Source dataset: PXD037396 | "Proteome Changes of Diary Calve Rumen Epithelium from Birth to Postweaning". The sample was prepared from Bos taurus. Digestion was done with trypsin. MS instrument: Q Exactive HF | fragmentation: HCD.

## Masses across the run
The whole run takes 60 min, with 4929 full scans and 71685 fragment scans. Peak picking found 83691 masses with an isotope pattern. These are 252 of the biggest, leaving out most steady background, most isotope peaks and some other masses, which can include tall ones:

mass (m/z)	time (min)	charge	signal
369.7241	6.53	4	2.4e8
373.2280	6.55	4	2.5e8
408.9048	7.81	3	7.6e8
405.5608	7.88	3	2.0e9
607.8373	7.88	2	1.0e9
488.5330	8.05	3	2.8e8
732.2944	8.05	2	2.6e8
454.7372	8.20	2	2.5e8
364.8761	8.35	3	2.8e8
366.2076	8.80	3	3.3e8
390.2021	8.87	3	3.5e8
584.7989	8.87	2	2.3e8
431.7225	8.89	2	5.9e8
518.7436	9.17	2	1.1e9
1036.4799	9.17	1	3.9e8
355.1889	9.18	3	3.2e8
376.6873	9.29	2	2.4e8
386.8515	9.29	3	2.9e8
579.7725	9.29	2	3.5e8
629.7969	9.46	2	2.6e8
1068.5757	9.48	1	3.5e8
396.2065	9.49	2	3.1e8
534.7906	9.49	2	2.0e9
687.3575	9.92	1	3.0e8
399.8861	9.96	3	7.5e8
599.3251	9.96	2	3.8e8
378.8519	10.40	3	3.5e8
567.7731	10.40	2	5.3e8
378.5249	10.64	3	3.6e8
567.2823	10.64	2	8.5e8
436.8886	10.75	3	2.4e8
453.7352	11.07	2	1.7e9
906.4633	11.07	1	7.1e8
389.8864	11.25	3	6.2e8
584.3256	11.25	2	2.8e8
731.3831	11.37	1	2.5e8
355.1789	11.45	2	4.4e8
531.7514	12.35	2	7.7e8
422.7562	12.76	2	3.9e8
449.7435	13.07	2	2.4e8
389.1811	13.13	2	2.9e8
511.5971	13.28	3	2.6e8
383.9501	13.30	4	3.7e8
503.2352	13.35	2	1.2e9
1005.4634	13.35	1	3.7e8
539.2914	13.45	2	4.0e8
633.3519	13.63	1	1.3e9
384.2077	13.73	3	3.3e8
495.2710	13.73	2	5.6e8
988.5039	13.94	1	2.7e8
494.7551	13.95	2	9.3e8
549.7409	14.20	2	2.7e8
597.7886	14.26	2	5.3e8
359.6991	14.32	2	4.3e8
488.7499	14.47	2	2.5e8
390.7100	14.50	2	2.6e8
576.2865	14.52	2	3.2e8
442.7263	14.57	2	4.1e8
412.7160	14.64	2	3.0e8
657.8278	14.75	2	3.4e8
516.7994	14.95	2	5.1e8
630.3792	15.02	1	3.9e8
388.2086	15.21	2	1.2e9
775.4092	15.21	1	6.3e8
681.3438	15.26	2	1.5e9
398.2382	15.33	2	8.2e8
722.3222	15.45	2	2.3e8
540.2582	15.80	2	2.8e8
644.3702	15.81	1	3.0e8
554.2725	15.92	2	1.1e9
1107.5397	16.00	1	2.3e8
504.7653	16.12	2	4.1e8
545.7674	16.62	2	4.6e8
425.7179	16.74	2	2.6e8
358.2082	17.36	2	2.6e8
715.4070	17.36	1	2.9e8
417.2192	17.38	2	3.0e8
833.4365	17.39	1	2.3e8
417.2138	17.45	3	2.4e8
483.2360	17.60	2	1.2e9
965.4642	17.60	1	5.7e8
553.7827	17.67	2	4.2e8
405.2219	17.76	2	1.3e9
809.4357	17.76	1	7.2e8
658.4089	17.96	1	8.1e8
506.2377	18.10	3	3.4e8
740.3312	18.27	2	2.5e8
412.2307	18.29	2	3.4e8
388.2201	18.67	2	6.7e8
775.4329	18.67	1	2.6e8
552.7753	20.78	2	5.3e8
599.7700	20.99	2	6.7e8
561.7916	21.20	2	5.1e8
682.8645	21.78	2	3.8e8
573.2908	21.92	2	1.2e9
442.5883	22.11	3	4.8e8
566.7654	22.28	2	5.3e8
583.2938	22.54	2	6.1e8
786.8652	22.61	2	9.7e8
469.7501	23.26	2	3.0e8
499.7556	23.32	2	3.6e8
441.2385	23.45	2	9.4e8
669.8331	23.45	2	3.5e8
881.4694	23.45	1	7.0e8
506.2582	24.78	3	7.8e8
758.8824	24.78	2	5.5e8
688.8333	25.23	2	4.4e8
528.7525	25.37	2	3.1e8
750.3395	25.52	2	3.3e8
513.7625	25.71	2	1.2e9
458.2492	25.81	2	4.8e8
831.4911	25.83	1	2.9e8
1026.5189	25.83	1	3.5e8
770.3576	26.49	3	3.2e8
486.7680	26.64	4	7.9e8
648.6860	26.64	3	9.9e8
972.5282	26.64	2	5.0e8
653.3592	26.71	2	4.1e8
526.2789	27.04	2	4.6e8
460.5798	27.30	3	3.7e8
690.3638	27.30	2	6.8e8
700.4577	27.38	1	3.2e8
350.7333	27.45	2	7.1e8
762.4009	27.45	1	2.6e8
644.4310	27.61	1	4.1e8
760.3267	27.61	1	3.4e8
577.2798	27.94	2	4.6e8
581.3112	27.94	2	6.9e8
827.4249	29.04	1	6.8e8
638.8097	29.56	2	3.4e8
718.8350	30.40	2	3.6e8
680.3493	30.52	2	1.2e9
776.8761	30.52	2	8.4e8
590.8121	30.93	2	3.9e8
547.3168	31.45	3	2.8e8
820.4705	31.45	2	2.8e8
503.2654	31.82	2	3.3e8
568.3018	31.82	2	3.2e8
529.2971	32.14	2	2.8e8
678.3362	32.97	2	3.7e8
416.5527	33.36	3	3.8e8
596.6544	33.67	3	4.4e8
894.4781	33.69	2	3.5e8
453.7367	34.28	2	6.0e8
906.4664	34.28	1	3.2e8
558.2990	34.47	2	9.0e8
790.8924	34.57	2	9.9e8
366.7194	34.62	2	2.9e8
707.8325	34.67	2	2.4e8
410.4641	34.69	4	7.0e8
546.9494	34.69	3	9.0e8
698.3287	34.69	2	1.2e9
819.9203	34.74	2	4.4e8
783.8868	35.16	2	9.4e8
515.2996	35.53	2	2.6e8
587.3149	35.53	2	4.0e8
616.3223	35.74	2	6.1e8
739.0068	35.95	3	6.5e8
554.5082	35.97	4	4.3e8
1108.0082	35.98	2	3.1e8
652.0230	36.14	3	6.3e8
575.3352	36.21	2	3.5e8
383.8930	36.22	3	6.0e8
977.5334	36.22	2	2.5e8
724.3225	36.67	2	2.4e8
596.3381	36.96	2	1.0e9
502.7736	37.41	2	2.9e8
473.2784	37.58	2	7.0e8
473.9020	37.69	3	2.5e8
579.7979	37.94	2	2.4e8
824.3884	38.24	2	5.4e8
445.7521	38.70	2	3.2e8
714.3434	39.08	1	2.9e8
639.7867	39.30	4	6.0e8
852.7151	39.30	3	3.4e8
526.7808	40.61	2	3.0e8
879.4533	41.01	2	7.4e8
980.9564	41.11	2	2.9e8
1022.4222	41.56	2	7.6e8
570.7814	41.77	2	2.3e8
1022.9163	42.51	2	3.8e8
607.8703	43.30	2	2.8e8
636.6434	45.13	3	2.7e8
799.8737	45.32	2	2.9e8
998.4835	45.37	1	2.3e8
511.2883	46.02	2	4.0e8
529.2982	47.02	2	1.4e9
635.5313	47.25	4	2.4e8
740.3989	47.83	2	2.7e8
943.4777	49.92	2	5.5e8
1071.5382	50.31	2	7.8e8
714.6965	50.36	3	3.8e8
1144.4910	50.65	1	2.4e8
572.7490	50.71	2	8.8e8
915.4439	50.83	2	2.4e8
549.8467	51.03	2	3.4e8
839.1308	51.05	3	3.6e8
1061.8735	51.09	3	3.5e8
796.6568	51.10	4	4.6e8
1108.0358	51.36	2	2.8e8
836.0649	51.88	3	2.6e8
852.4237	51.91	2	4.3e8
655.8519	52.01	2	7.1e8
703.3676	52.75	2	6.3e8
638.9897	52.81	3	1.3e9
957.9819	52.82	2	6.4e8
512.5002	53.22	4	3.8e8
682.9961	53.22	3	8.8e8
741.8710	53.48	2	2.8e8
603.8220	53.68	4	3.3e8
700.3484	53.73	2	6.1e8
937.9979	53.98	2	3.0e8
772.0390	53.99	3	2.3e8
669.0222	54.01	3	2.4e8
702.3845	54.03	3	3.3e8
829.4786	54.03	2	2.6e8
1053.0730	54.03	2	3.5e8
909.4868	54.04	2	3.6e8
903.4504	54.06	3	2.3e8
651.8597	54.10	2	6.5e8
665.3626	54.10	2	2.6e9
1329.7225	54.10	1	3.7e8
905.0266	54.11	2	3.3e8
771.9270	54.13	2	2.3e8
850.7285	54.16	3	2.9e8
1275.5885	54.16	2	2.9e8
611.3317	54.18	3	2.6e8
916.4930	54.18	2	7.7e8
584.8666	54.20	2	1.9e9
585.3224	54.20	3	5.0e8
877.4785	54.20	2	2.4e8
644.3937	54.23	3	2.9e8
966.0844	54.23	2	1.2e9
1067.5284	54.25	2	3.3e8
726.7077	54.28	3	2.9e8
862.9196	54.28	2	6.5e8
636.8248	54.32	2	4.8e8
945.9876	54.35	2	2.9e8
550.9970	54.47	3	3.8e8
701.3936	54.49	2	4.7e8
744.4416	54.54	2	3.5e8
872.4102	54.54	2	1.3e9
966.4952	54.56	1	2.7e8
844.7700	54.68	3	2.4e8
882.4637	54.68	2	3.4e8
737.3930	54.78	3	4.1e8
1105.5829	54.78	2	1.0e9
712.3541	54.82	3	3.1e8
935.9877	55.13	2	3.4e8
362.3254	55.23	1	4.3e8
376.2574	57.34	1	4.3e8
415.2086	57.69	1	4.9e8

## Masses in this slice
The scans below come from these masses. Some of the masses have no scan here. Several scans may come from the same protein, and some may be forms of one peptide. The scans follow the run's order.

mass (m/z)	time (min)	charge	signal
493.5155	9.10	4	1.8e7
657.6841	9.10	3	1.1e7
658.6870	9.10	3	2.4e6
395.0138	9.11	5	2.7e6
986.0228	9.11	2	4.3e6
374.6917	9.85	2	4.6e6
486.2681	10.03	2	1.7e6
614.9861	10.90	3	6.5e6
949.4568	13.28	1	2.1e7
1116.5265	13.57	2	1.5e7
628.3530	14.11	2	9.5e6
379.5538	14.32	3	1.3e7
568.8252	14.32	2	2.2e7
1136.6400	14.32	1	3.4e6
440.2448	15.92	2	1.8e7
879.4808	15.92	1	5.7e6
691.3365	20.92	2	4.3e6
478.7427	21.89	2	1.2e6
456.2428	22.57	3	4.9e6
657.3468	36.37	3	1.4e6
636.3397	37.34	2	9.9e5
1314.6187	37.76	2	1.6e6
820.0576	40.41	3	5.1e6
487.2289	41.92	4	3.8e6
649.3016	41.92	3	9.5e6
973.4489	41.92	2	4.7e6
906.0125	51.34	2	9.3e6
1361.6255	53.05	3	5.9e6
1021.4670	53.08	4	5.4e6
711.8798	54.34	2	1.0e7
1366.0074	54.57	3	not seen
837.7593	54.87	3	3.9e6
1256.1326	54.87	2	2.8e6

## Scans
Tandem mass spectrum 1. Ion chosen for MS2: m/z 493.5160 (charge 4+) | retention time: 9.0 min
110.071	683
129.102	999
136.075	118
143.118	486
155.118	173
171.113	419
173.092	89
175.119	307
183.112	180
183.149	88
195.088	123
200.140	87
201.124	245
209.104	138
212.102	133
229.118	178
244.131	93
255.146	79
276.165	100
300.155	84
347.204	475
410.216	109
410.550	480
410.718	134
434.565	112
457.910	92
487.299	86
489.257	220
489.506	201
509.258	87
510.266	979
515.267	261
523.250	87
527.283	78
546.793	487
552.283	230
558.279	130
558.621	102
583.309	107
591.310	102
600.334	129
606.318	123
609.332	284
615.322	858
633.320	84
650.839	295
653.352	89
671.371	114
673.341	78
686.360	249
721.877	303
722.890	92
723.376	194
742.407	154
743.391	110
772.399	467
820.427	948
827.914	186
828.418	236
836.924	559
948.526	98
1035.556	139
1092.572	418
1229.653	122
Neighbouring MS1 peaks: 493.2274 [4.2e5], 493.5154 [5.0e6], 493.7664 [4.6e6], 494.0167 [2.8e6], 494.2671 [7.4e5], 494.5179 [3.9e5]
Best candidate: KAVETAAAHGSKPNVYATR, confident
Protein: Protein-glutamine gamma-glutamyltransferase K (TGM1, F1MBB7)
Annotation: imm(H) at 110.071; imm(Y) at 136.075; int AV-CO at 143.118; int AV at 171.113; int TA at 173.092; y1 at 175.119; b2-NH3 at 183.112; int HG at 195.088; b2 at 200.140; int VE-CO at 201.124; int AH at 209.104; int PN at 212.102; int VE at 229.118; int TAA at 244.131; y2 at 276.165; int AVE at 300.155; y3 at 347.204; int HGSK at 410.216; y11^3 at 410.550; y7^2 at 410.718; y13^3 at 457.910; p-NH3^4 at 489.257; p-NH3^4 13C at 489.506; y4 at 510.266; y15^3 at 515.267; y10^2 at 546.793; y16^3 at 558.279; b6-NH3 at 583.309; y17^3 at 591.310; b6 at 600.334; y11-H2O^2 at 606.318; y5 at 609.332; y11^2 at 615.322; y12^2 at 650.839; b7 at 671.371; b14-NH3^2 at 673.341; y13^2 at 686.360; y14^2 at 721.877; y6 at 723.376; b8 at 742.407; y15^2 at 772.399; y7 at 820.427; y16-H2O^2 at 827.914; y16-NH3^2 at 828.418; y16^2 at 836.924; y8 at 948.526; y9 at 1035.556; y10 at 1092.572

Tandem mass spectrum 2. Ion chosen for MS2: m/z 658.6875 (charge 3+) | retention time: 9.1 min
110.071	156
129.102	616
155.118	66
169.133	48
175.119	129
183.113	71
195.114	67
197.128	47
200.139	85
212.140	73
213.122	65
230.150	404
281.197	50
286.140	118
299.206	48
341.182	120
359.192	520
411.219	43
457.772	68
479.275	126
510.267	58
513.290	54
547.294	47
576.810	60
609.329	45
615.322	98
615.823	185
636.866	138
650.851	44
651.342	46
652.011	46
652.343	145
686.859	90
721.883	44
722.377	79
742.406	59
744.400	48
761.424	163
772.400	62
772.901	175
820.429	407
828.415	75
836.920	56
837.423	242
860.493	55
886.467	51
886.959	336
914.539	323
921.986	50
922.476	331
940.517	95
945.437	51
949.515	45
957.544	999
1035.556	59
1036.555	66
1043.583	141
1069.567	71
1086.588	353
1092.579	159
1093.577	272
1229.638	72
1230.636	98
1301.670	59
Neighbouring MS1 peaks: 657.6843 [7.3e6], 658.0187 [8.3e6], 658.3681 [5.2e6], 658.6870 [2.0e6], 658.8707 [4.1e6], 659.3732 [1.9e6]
Best candidate: KAVETAAAHGSKPNVYATR with an M+3 precursor, confident
Protein: Protein-glutamine gamma-glutamyltransferase K (TGM1, F1MBB7)
Annotation: imm(H) at 110.071; y1 at 175.119; b2-NH3 at 183.113; b2 at 200.139; b3-H2O at 281.197; b3 at 299.206; b4-NH3 at 411.219; y4 at 510.267; y5 at 609.329; y11^2 at 615.322; y11^2 13C at 615.823; p-NH3^3 at 652.011; p-NH3^3 13C at 652.343; y14^2 at 721.883; b8 at 742.406; y15^2 at 772.400; y15^2 13C at 772.901; y7 at 820.429; y16-NH3^2 at 828.415; y16^2 at 836.920; y16^2 13C at 837.423; y9 at 1035.556; y9 13C at 1036.555; y10 at 1092.579; y10 13C at 1093.577; y11 at 1229.638; y11 13C at 1230.636

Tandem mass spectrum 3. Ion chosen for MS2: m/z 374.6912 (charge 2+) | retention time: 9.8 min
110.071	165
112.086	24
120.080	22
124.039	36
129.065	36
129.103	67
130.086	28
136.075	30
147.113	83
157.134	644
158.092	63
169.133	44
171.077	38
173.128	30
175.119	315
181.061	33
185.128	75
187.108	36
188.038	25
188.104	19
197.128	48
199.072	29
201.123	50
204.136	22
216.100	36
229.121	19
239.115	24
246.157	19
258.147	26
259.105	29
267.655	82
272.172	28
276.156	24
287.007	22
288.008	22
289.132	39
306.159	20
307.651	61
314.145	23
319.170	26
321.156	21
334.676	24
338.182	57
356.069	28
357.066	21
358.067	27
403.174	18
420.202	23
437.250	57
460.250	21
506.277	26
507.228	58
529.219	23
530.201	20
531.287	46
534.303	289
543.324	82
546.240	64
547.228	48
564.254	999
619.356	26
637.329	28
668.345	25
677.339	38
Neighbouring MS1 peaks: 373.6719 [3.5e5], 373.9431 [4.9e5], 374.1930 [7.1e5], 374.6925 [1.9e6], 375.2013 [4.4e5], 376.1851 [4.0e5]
Best candidate: AIGSNMR, confident
Protein: Protein-glutamine gamma-glutamyltransferase K (TGM1, F1MBB7)
Annotation: imm(R-NH3) at 112.086; a2 at 157.134; y1-NH3 at 158.092; y1 at 175.119; b2 at 185.128; int IGS at 258.147; int GSN at 259.105; y2-NH3 at 289.132; y2 at 306.159; y3-NH3 at 403.174; y3 at 420.202; y5-H2O at 546.240; y5-NH3 at 547.228; y5 at 564.254; y6 at 677.339

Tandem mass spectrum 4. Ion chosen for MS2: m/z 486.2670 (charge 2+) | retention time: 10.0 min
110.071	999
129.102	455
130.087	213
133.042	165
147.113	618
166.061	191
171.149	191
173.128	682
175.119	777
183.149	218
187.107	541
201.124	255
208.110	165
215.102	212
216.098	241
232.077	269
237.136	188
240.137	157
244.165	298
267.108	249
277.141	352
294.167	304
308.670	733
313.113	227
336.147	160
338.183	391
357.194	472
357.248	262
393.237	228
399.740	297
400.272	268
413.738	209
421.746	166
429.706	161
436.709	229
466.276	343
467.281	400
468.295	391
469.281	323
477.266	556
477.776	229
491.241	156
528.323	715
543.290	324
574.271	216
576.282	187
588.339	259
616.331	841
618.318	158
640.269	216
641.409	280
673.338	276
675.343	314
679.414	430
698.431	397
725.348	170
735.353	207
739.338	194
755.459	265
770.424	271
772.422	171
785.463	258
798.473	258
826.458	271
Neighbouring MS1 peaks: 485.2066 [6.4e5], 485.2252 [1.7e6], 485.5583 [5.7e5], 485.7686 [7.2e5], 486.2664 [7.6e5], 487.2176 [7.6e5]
Best candidate: EGSGLQRPK, confident
Protein: Protein-glutamine gamma-glutamyltransferase K (TGM1, F1MBB7)
Annotation: y1-H2O at 129.102; y1-NH3 at 130.087; y1 at 147.113; y2 at 244.165; b4-H2O at 313.113; y7^2 at 393.237; y8^2 at 421.746; p-H2O^2 at 477.266; y4 at 528.323; y5 at 641.409; y6 at 698.431; y7 at 785.463

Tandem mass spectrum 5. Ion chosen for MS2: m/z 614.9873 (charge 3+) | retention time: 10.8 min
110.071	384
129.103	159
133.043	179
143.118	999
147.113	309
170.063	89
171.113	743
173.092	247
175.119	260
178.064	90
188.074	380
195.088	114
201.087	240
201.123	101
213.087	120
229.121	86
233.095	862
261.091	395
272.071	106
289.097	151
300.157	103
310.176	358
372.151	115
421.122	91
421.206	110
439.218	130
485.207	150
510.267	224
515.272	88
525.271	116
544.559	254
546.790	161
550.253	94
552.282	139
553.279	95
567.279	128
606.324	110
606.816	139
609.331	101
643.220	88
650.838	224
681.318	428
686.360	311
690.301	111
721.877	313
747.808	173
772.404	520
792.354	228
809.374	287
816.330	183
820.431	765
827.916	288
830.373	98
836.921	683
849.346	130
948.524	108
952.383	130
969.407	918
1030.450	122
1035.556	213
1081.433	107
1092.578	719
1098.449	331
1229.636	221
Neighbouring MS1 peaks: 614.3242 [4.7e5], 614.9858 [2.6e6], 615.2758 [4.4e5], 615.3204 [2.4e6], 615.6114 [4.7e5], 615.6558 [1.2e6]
Against scan 1, this peptide measures about 128.09 Da lighter. The peaks in common include scan 1's y10, y10^2, y12^2, y13^2, y14^2, y15^2, y15^3 and y16^2.
Best candidate: AVETAAAHGSKPNVYATR, confident
Protein: Protein-glutamine gamma-glutamyltransferase K (TGM1, F1MBB7)
Annotation: imm(H) at 110.071; a2 at 143.118; b2 at 171.113; int TA at 173.092; y1 at 175.119; int HG at 195.088; b3 at 300.157; y4 at 510.267; y15^3 at 515.272; b6-H2O at 525.271; y10^2 at 546.790; b12-NH3^2 at 552.282; y5 at 609.331; y12^2 at 650.838; y13^2 at 686.360; y14^2 at 721.877; y15^2 at 772.404; y7 at 820.431; y16-H2O^2 at 827.916; y16^2 at 836.921; y8 at 948.524; y9 at 1035.556; y10 at 1092.578; y11 at 1229.636

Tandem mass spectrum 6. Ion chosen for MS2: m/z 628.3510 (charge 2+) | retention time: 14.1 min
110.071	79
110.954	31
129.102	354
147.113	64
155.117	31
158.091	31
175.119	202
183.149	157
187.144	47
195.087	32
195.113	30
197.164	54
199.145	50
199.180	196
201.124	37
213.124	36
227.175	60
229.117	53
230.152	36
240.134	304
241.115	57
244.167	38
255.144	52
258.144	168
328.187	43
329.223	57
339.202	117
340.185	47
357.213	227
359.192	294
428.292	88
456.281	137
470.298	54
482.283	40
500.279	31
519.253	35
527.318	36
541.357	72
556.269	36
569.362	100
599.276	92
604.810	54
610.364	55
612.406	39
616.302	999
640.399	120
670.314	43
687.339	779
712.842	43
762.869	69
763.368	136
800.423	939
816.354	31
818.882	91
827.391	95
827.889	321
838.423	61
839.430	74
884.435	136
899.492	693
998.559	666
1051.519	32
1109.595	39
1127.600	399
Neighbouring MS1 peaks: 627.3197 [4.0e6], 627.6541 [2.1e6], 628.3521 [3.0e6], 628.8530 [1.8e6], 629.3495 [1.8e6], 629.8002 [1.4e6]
Best candidate: KEVVLAPGASER, confident
Protein: Protein-glutamine gamma-glutamyltransferase K (TGM1, F1MBB7)
Annotation: y1-NH3 at 158.091; y1 at 175.119; int VV at 199.145; int EV-CO at 201.124; int EV at 229.117; a2 at 230.152; b2-H2O at 240.134; b2-NH3 at 241.115; b2 at 258.144; int EVV at 328.187; b3-H2O at 339.202; b3-NH3 at 340.185; b3 at 357.213; b4 at 456.281; y5 at 519.253; b5 at 569.362; y6-NH3 at 599.276; a6 at 612.406; y6 at 616.302; b6 at 640.399; y7-NH3 at 670.314; y7 at 687.339; y8 at 800.423; y9 at 899.492; y10 at 998.559; y11-H2O at 1109.595; y11 at 1127.600

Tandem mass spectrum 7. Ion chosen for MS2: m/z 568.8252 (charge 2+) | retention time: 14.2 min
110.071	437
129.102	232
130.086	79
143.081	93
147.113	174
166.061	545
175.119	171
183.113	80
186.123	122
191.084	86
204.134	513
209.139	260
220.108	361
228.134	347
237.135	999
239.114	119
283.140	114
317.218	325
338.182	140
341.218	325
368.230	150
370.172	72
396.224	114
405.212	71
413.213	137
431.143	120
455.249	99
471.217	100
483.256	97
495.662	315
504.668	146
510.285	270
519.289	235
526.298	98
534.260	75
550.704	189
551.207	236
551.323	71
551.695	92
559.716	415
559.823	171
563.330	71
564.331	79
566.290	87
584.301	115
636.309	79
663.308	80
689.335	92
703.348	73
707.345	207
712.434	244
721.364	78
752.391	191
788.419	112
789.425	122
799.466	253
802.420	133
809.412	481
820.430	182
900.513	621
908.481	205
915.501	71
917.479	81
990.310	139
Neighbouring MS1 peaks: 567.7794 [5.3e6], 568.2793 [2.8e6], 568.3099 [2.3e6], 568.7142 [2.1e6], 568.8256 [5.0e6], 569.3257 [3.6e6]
Best candidate: VHTSPNAIIGK, confident
Protein: Protein-glutamine gamma-glutamyltransferase K (TGM1, F1MBB7)
Annotation: imm(H) at 110.071; y1-H2O at 129.102; y1-NH3 at 130.086; y1 at 147.113; y2-H2O at 186.123; y2 at 204.134; a2 at 209.139; b2 at 237.135; int HT at 239.114; int PNA at 283.140; y3 at 317.218; b3 at 338.182; int SPNA at 370.172; int PNAI at 396.224; y10-H2O^2 at 510.285; y10^2 at 519.289; p-H2O^2 at 559.823; b6 at 636.309; b7-H2O at 689.335; b7 at 707.345; y7 at 712.434; y8 at 799.466; b8-H2O at 802.420; b8 at 820.430; y9 at 900.513; b9-H2O at 915.501

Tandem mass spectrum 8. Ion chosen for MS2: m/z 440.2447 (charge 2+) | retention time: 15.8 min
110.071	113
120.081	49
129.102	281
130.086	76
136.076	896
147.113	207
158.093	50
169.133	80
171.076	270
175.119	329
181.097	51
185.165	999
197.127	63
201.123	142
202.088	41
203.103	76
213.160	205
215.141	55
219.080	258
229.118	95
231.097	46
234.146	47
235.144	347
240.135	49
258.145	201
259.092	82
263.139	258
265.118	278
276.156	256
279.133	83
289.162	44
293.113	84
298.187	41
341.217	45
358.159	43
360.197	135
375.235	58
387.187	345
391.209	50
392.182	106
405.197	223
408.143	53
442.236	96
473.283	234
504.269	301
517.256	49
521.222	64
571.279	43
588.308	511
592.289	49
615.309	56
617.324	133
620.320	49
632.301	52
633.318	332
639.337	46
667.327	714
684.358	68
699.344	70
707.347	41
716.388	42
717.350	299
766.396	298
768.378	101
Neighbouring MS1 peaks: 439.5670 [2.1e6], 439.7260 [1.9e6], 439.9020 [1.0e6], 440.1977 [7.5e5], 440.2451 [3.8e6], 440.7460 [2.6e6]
Best candidate: IVYVEEK, confident
Protein: Protein-glutamine gamma-glutamyltransferase K (TGM1, F1MBB7)
Annotation: y1-H2O at 129.102; y1-NH3 at 130.086; imm(Y) at 136.076; y1 at 147.113; a2 at 185.165; int VE-CO at 201.123; b2 at 213.160; int VE at 229.118; int EE-CO at 231.097; int VY-CO at 235.144; y2-H2O at 258.145; int EE at 259.092; int VY at 263.139; y2 at 276.156; int VEE at 358.159; y3-H2O at 387.187; int YVE at 392.182; y3 at 405.197; y4 at 504.269; int YVEE at 521.222; y5 at 667.327; y6 at 766.396

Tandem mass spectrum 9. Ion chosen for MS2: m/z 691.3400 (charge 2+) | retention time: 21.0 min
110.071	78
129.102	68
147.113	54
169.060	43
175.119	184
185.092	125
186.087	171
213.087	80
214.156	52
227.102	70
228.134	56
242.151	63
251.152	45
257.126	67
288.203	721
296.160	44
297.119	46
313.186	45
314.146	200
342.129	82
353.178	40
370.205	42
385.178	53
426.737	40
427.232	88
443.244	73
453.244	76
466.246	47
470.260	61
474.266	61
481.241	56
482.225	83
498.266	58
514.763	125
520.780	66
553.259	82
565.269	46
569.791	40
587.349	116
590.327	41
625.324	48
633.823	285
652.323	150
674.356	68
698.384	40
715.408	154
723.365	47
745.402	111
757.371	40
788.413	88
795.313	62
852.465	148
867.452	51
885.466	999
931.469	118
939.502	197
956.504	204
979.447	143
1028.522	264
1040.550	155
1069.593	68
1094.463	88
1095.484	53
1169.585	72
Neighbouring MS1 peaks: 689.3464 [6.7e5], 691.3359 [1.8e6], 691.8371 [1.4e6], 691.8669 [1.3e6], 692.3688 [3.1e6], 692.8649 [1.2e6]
Best candidate: DPETSHQLADLR, confident
Protein: Serine hydroxymethyltransferase, mitochondrial (SHMT2, Q3SZ20)
Annotation: imm(H) at 110.071; y1 at 175.119; a2 at 185.092; b2 at 213.087; int QL-CO at 214.156; int PE at 227.102; int QL at 242.151; y2 at 288.203; int QLA at 313.186; b3 at 342.129; y7^2 at 426.737; y8^2 at 470.260; y4 at 474.266; y9^2 at 520.780; y5 at 587.349; y11^2 at 633.823; y6-NH3 at 698.384; y6 at 715.408; b7 at 795.313; y7 at 852.465; y8 at 939.502; b9 at 979.447; y9 at 1040.550; b10 at 1094.463; y10 at 1169.585
Probably co-isolated: GQQLAPPTADAVSK/2 at m/z 691.87, with y1 at 147.113; b2 at 186.087; b3 at 314.146; b4 at 427.232; b5 at 498.266; y8 at 788.413; y9 at 885.466; y10 at 956.504; y11 at 1069.593

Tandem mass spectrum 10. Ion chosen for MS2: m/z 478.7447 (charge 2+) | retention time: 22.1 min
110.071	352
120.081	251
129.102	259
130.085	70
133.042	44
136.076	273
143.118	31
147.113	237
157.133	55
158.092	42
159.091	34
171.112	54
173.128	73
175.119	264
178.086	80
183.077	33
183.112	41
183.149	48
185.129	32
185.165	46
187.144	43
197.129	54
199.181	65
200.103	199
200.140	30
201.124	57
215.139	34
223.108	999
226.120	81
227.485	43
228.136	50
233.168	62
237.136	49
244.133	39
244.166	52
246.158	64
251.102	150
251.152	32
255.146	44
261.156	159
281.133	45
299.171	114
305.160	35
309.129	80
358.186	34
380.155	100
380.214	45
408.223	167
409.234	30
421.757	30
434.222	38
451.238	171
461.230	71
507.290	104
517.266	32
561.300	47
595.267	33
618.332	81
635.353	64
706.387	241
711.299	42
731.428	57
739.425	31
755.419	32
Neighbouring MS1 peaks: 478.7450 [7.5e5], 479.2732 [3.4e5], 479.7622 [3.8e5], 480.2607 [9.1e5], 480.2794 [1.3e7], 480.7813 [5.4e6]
Best candidate: SYAQVFNK, confident
Protein: eIF5-mimic protein 1 (BZW2, A0AAA9RSW0)
Annotation: imm(F) at 120.081; y1-H2O at 129.102; y1-NH3 at 130.085; imm(Y) at 136.076; y1 at 147.113; int AQ at 200.103; int QV-CO at 200.140; a2 at 223.108; int QV at 228.136; y2-NH3 at 244.133; b2 at 251.102; y2 at 261.156; int AQV at 299.171; y3 at 408.223; y4 at 507.290; y5-NH3 at 618.332; y5 at 635.353; y6 at 706.387

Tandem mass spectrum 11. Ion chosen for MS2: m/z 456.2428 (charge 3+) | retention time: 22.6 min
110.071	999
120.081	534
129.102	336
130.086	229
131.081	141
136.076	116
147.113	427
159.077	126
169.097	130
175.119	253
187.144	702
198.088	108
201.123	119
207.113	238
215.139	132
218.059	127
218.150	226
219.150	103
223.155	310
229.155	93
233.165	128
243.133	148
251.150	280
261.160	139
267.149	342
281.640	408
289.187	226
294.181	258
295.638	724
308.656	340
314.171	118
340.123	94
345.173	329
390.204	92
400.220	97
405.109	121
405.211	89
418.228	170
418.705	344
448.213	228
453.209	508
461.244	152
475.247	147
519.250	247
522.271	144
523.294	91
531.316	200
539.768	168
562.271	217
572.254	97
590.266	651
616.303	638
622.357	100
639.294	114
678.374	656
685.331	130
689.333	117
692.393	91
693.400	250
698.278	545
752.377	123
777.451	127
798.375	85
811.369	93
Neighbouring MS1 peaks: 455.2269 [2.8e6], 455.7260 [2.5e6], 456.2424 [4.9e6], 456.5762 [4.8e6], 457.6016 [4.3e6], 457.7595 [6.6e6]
Best candidate: HISDHVFLEAAK, confident
Protein: Malic enzyme (ME2, A0A3Q1MWG7)
Annotation: imm(H) at 110.071; imm(F) at 120.081; y1-H2O at 129.102; y1-NH3 at 130.086; y1 at 147.113; y2-NH3 at 201.123; int LE-CO at 215.139; y2 at 218.150; a2 at 223.155; int FL-CO at 233.165; int LE at 243.133; b2 at 251.150; int FL at 261.160; y3 at 289.187; b5^2 at 295.638; int LEA at 314.171; int SDH at 340.123; b6^2 at 345.173; int FLE at 390.204; y4-H2O at 400.220; y4 at 418.228; b7^2 at 418.705; b4 at 453.209; b8^2 at 475.247; y5 at 531.316; b9^2 at 539.768; a5 at 562.271; b5-H2O at 572.254; b5 at 590.266; y6 at 678.374; b6 at 689.333; y7 at 777.451

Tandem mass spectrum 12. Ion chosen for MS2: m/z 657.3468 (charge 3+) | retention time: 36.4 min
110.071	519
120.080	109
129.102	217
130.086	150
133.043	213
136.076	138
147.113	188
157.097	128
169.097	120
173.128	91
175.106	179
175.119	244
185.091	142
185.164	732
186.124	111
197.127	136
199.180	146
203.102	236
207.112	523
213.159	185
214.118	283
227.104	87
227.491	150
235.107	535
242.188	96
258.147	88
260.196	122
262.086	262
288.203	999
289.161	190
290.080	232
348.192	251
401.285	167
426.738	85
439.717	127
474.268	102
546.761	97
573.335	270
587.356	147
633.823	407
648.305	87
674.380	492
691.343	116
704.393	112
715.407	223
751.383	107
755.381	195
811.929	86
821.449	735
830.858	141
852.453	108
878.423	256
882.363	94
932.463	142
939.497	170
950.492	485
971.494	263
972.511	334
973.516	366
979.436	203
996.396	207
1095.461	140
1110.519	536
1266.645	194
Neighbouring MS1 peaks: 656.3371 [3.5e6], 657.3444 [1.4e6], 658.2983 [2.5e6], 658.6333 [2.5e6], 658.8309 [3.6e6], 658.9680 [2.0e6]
Against scan 9, the neutral mass is about 588.35 Da heavier. The peaks in common include that scan's y2, y4, y5, y6, y7, y7^2, y8 and y11^2.
Best candidate: SFLLKDPETSHQLADLR, confident
Protein: Serine hydroxymethyltransferase, mitochondrial (SHMT2, Q3SZ20)
Annotation: imm(H) at 110.071; imm(F) at 120.080; y1 at 175.119; a2 at 207.112; b2 at 235.107; y2 at 288.203; b3 at 348.192; y7^2 at 426.738; y4 at 474.268; y5 at 587.356; y11^2 at 633.823; y12^2 at 691.343; b6 at 704.393; y6 at 715.407; y13^2 at 755.381; y14^2 at 811.929; y7 at 852.453; y8 at 939.497; y11 at 1266.645
Probably co-isolated: TTC(cam)EFTGDILR/2 at m/z 656.81, with b2 at 203.102; y3 at 401.285; y5 at 573.335; y6 at 674.380; y7 at 821.449; y8 at 950.492; y9 at 1110.519

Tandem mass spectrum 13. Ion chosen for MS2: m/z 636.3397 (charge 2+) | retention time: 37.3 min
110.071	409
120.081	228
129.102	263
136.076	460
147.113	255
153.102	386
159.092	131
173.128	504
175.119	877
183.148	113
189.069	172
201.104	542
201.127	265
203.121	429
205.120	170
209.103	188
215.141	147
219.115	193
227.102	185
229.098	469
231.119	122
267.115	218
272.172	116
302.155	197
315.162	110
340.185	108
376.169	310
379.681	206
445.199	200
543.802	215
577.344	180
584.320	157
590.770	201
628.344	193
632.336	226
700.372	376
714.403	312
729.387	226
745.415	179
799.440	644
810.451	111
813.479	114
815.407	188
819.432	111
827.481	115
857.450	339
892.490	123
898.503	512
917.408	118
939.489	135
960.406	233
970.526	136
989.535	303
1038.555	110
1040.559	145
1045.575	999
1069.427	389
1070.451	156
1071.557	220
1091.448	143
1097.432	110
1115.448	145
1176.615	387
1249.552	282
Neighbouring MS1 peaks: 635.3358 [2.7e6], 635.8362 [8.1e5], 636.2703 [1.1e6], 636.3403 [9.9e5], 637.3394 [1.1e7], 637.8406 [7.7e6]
Best candidate: SIEDIHAFAIR, probable; or MGLIQTPDQLR, unlikely
Protein: Protein FAM114A2 (FAM114A1, Q2T9N1)
Annotation (best match): imm(H) at 110.071; imm(F) at 120.081; a2 at 173.128; y1 at 175.119; y5 at 577.344; y6 at 714.403; y7 at 827.481; y9 at 1071.557
Probably co-isolated: PMFVVNTNVPR/2 at m/z 637.34, with b2 at 229.098; y2 at 272.172; b3 at 376.169; y6 at 700.372; y7 at 799.440; y8 at 898.503; y9 at 1045.575; y10 at 1176.615

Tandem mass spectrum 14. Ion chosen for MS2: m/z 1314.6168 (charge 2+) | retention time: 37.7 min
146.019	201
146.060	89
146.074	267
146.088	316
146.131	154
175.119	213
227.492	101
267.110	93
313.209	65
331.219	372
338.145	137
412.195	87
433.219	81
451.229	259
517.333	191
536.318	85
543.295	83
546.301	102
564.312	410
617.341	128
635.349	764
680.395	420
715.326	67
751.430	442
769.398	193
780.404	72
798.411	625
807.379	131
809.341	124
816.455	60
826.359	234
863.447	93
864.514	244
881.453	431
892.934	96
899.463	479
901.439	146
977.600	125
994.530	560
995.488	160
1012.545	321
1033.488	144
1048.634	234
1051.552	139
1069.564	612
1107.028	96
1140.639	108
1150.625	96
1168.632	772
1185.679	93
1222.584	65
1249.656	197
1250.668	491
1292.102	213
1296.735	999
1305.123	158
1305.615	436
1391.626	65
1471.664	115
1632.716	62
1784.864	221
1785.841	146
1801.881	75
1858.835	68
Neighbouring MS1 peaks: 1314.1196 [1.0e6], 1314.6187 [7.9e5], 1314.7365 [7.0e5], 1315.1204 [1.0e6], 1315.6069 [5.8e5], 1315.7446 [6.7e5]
Best candidate: WGGNPWQPPTTPSPEPEPEPDRR with an M+1 precursor, probable
Protein: Protein-glutamine gamma-glutamyltransferase K (TGM1, F1MBB7)
Annotation: y1 at 175.119; y2-H2O at 313.209; y2 at 331.219; y4 at 543.295; y6 at 769.398; b7-NH3 at 809.341; b7 at 826.359; y16-NH3^2 at 892.934; y16^2 at 901.439; y8 at 995.488; y19^2 at 1107.028; b11 at 1222.584; p-H2O^2 at 1305.123; p-NH3^2 at 1305.615; b15 at 1632.716; y16-NH3 at 1784.864; y16 at 1801.881; b17 at 1858.835

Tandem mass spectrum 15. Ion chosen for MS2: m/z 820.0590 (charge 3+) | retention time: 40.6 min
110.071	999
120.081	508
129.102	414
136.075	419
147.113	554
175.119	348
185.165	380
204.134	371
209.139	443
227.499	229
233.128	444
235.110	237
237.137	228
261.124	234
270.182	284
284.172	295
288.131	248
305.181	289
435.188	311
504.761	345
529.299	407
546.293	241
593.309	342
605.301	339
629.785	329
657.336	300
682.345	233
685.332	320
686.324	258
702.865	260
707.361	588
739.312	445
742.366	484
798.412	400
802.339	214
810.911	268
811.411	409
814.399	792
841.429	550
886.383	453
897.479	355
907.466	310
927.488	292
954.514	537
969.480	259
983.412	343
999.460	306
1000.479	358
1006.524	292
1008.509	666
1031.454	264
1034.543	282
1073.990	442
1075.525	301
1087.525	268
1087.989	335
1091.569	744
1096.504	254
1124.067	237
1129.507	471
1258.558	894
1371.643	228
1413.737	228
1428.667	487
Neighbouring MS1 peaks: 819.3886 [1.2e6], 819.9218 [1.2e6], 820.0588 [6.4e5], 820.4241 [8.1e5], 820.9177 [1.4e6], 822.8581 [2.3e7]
Best candidate: PYESSDHVTLELC(cam)IGNNPEVGK, probable
Protein: Protein-glutamine gamma-glutamyltransferase K (TGM1, F1MBB7)
Annotation: imm(H) at 110.071; y1-H2O at 129.102; imm(Y) at 136.075; y1 at 147.113; y2 at 204.134; a2 at 233.128; b2 at 261.124; y5 at 529.299; b11^2 at 629.785; b12^2 at 686.324; y8 at 814.399; y9 at 927.488; y10 at 1087.525; b10 at 1129.507; b11 at 1258.558; b12 at 1371.643

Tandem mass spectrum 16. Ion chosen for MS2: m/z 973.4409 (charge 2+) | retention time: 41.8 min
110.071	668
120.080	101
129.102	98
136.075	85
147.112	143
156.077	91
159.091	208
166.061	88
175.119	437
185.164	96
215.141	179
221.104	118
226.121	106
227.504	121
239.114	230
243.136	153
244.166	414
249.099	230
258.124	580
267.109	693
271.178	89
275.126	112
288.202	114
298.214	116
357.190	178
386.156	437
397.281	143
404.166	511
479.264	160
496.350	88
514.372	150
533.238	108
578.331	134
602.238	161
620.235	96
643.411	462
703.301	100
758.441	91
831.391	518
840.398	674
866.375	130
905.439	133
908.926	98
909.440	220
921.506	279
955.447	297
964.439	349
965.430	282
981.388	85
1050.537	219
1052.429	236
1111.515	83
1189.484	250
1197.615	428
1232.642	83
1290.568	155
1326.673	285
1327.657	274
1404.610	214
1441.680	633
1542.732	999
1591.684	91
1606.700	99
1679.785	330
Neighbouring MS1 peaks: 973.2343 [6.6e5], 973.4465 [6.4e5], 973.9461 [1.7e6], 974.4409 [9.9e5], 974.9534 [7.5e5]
Best candidate: EHHTDEFEYDELILR, probable
Protein: Protein-glutamine gamma-glutamyltransferase K (TGM1, F1MBB7)
Annotation: imm(H) at 110.071; imm(F) at 120.080; imm(Y) at 136.075; y1 at 175.119; a2 at 239.114; b2-H2O at 249.099; b2 at 267.109; y2-NH3 at 271.178; int HH at 275.126; y2 at 288.202; b3-H2O at 386.156; b3 at 404.166; y4 at 514.372; b5-H2O at 602.238; b5 at 620.235; y5 at 643.411; y6 at 758.441; y13-H2O^2 at 831.391; y13^2 at 840.398; y14^2 at 908.926; y7 at 921.506; p-H2O^2 at 964.439; y8 at 1050.537; y9 at 1197.615; y10 at 1326.673; y11 at 1441.680; y12 at 1542.732; y13 at 1679.785

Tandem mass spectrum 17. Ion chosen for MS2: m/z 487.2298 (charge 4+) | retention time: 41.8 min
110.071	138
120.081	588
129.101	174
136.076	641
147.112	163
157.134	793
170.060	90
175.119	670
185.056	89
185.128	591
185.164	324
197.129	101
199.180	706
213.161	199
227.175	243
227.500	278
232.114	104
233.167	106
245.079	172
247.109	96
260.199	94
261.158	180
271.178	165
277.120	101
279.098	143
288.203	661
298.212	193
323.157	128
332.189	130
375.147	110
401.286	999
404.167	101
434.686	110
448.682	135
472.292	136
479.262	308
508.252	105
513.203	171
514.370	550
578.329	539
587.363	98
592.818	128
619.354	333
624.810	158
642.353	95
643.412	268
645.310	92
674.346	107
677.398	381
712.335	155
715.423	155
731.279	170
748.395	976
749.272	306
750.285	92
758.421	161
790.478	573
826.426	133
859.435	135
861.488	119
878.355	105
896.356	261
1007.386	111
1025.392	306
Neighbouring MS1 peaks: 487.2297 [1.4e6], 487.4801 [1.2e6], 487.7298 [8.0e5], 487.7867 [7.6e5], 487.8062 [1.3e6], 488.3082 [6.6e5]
Same neutral mass as scan 16, at another charge and at about the same time. The peaks in common include that scan's b3, y1, y2, y4 and y5.
Best candidate: EHHTDEFEYDELILR, confident
Protein: Protein-glutamine gamma-glutamyltransferase K (TGM1, F1MBB7)
Annotation: imm(H) at 110.071; imm(F) at 120.081; imm(Y) at 136.076; y1 at 175.119; y2-NH3 at 271.178; y2 at 288.203; b6^2 at 375.147; y3 at 401.286; b3 at 404.167; b7^2 at 448.682; b8^2 at 513.203; y4 at 514.370; y5 at 643.412; y11-H2O^2 at 712.335; b6-H2O at 731.279; b6 at 749.272; b7 at 896.356; b8-H2O at 1007.386; b8 at 1025.392
Probably co-isolated: AILVVFANK/2 at m/z 487.81, with y1 at 147.112; b2 at 185.128; b3 at 298.212; y4 at 479.262; y5 at 578.329; y6 at 677.398; y7 at 790.478

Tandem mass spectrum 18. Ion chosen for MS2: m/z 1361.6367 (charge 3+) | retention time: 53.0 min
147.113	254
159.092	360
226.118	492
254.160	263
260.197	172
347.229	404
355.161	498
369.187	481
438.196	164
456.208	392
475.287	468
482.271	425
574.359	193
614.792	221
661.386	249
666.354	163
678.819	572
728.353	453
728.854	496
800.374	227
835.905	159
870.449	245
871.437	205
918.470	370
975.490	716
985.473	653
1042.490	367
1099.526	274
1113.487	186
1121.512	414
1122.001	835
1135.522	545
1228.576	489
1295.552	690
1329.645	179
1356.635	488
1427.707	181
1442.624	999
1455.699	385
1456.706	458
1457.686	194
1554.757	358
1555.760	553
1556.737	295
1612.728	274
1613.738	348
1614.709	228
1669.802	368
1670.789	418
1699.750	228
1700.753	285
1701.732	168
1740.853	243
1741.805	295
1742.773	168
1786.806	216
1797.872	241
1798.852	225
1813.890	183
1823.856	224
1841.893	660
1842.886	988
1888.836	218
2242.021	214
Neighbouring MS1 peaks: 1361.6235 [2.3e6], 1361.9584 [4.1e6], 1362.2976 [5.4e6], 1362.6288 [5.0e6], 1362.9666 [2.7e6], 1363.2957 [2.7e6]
Best candidate: RPDLPSGFDGWQVVDATPQETSSGIFC(cam)C(cam)GPC(cam)SVQSIK, probable
Protein: Protein-glutamine gamma-glutamyltransferase K (TGM1, F1MBB7)
Annotation: y1 at 147.113; imm(W) at 159.092; int PQ at 226.118; b2 at 254.160; y2 at 260.197; y3 at 347.229; int PQE at 355.161; b3 at 369.187; int TPQE at 456.208; y4 at 475.287; b4 at 482.271; y5 at 574.359; b11^2 at 614.792; y6 at 661.386; b6 at 666.354; b12^2 at 678.819; b13^2 at 728.353; b13^2 13C at 728.854; b8 at 870.449; y8 at 918.470; y9 at 975.490; b9 at 985.473; b10 at 1042.490; y20^2 at 1121.512; y10 at 1135.522; b11 at 1228.576; y11 at 1295.552; b12 at 1356.635; a13 at 1427.707; y12 at 1442.624; b13 at 1455.699; b13 13C at 1456.706; b14 at 1554.757; b14 13C at 1555.760; y14 at 1612.728; y14 13C at 1613.738; b15 at 1669.802; y15 at 1699.750; y31-NH3^2 at 1700.753; b16 at 1740.853; y16 at 1786.806; a17 at 1813.890; b17-H2O at 1823.856; b17 at 1841.893; b17 13C at 1842.886; y20 at 2242.021

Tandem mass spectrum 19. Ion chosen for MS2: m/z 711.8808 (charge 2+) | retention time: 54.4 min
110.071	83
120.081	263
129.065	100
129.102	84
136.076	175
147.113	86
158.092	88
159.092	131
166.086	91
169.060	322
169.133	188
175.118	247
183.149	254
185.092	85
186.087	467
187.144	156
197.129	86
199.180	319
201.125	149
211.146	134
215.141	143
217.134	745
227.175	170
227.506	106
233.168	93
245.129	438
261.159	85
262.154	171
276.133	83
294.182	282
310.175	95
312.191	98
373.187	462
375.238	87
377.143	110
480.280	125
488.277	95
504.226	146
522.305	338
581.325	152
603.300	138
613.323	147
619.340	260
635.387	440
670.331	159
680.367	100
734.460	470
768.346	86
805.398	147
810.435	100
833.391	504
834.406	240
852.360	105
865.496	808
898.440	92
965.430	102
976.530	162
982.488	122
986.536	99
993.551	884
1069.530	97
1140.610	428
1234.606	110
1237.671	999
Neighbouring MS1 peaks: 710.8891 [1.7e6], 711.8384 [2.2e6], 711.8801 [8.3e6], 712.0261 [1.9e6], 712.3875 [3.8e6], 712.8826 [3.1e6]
Best candidate: GQPFQMVLFLSR, confident
Protein: Protein-glutamine gamma-glutamyltransferase K (TGM1, F1MBB7)
Annotation: imm(F) at 120.081; a2 at 158.092; b2-NH3 at 169.060; y1 at 175.118; b2 at 186.087; int LS at 201.125; y2-NH3 at 245.129; int LF at 261.159; y2 at 262.154; int FQ at 276.133; int QPF at 373.187; y3 at 375.238; y8-H2O^2 at 488.277; int PFQM at 504.226; y4 at 522.305; y10^2 at 619.340; y5 at 635.387; y6 at 734.460; y7 at 865.496; y8-NH3 at 976.530; y8 at 993.551; y9 at 1140.610; y10 at 1237.671

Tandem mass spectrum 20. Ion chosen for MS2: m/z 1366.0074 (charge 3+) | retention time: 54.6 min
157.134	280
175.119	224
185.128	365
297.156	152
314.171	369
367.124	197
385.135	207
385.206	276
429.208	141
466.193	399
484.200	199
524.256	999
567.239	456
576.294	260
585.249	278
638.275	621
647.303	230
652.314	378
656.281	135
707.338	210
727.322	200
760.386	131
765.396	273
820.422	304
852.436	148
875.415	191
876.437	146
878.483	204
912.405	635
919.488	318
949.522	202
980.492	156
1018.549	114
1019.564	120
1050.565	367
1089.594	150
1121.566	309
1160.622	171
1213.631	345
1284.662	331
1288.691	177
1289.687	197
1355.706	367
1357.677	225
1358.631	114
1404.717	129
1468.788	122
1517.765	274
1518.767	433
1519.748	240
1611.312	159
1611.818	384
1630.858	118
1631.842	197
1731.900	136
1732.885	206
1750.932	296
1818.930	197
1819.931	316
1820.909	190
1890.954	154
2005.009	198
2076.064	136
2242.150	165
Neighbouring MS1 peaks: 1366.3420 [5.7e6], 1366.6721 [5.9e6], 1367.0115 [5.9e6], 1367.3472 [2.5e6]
Best candidate: ALEAFDLDPAQWGVNVQPYSGSPANLAAYTALLQPHDR, confident
Protein: Serine hydroxymethyltransferase, mitochondrial (SHMT2, Q3SZ20)
Annotation: a2 at 157.134; y1 at 175.119; b2 at 185.128; int PAQ at 297.156; b3 at 314.171; b4 at 385.206; y4 at 524.256; b6 at 647.303; y5 at 652.314; b7 at 760.386; y6 at 765.396; b8 at 875.415; y7 at 878.483; y17^2 at 919.488; y8 at 949.522; y9 at 1050.565; y21^2 at 1121.566; y10 at 1213.631; y11 at 1284.662; y12 at 1355.706; y13 at 1468.788; y28-NH3^2 at 1518.767; y30^2 at 1611.312; y30^2 13C at 1611.818; y16 at 1750.932; y17-H2O at 1819.931; y17-NH3 at 1820.909; y21 at 2242.150

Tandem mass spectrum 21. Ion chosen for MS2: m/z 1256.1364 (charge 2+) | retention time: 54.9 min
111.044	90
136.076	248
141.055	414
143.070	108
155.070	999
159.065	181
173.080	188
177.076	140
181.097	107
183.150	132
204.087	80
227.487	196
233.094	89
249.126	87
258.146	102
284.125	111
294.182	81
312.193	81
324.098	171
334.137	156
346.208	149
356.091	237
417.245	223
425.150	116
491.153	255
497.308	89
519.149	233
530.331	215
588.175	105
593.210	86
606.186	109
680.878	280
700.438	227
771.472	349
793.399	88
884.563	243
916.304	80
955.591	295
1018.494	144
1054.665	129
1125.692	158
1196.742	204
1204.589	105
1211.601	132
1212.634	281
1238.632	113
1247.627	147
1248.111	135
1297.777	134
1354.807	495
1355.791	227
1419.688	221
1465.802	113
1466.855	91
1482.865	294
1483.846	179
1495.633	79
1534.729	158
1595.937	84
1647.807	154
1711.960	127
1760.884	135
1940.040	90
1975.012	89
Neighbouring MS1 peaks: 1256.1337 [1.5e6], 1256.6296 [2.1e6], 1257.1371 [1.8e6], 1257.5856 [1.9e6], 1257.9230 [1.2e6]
Best candidate: YC(cam)TFNDDIQGTAAVALAGLLAAQK, confident
Protein: Malic enzyme (ME2, A0A3Q1MWG7)
Annotation: imm(Y) at 136.076; y2-NH3 at 258.146; b2 at 324.098; y3 at 346.208; y4 at 417.245; b3 at 425.150; y5 at 530.331; y7 at 700.438; y8 at 771.472; y9 at 884.563; b7 at 916.304; y10 at 955.591; y11 at 1054.665; y12 at 1125.692; y13 at 1196.742; p-NH3^2 at 1247.627; y14 at 1297.777; y15 at 1354.807; y16 at 1482.865; y17 at 1595.937; y20 at 1940.040

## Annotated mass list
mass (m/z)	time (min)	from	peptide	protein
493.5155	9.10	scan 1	KAVETAAAHGSKPNVYATR	TGM1
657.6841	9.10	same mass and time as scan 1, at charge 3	KAVETAAAHGSKPNVYATR	TGM1
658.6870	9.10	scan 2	KAVETAAAHGSKPNVYATR with an M+3 precursor	TGM1
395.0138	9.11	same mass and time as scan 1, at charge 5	KAVETAAAHGSKPNVYATR	TGM1
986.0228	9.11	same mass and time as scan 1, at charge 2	KAVETAAAHGSKPNVYATR	TGM1
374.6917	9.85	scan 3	AIGSNMR	TGM1
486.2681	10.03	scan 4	EGSGLQRPK	TGM1
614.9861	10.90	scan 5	AVETAAAHGSKPNVYATR	TGM1
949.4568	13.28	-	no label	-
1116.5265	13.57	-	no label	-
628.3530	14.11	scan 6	KEVVLAPGASER	TGM1
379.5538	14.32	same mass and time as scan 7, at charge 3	VHTSPNAIIGK	TGM1
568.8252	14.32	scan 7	VHTSPNAIIGK	TGM1
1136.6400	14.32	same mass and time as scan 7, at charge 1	VHTSPNAIIGK	TGM1
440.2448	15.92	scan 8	IVYVEEK	TGM1
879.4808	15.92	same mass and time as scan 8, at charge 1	IVYVEEK	TGM1
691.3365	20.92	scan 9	DPETSHQLADLR	SHMT2
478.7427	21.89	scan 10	SYAQVFNK	BZW2
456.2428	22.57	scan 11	HISDHVFLEAAK	ME2
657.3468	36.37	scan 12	SFLLKDPETSHQLADLR	SHMT2
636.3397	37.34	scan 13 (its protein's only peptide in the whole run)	SIEDIHAFAIR	FAM114A1 (rests on one peptide)
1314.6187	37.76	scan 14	WGGNPWQPPTTPSPEPEPEPDRR with an M+1 precursor	TGM1
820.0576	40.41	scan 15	PYESSDHVTLELC(cam)IGNNPEVGK	TGM1
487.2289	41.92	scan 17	EHHTDEFEYDELILR	TGM1
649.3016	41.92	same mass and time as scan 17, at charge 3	EHHTDEFEYDELILR	TGM1
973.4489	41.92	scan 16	EHHTDEFEYDELILR	TGM1
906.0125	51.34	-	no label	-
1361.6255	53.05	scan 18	RPDLPSGFDGWQVVDATPQETSSGIFC(cam)C(cam)GPC(cam)SVQSIK	TGM1
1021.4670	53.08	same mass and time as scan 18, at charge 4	RPDLPSGFDGWQVVDATPQETSSGIFC(cam)C(cam)GPC(cam)SVQSIK	TGM1
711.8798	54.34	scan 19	GQPFQMVLFLSR	TGM1
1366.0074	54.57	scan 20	ALEAFDLDPAQWGVNVQPYSGSPANLAAYTALLQPHDR	SHMT2
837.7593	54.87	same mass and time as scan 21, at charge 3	YC(cam)TFNDDIQGTAAVALAGLLAAQK	ME2
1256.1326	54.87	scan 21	YC(cam)TFNDDIQGTAAVALAGLLAAQK	ME2

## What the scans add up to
- Scans 1, 2, 3, 4, 5, 6, 7, 8, 14, 15, 16, 17, 18 and 19: 12 peptides of Protein-glutamine gamma-glutamyltransferase K (TGM1, F1MBB7). These scans cover residues 19-41, 159-173, 175-208, 240-250, 476-512, 546-552, 562-568, 586-604, 665-676 and 760-768 of its 847 residues.
- Scans 9, 12 and 20: 3 peptides of Serine hydroxymethyltransferase, mitochondrial (SHMT2, Q3SZ20). These scans cover residues 123-160 and 470-486 of its 504 residues.
- Scans 11 and 21: 2 peptides of Malic enzyme (ME2, A0A3Q1MWG7). These scans cover residues 310-333 and 522-533 of its 621 residues.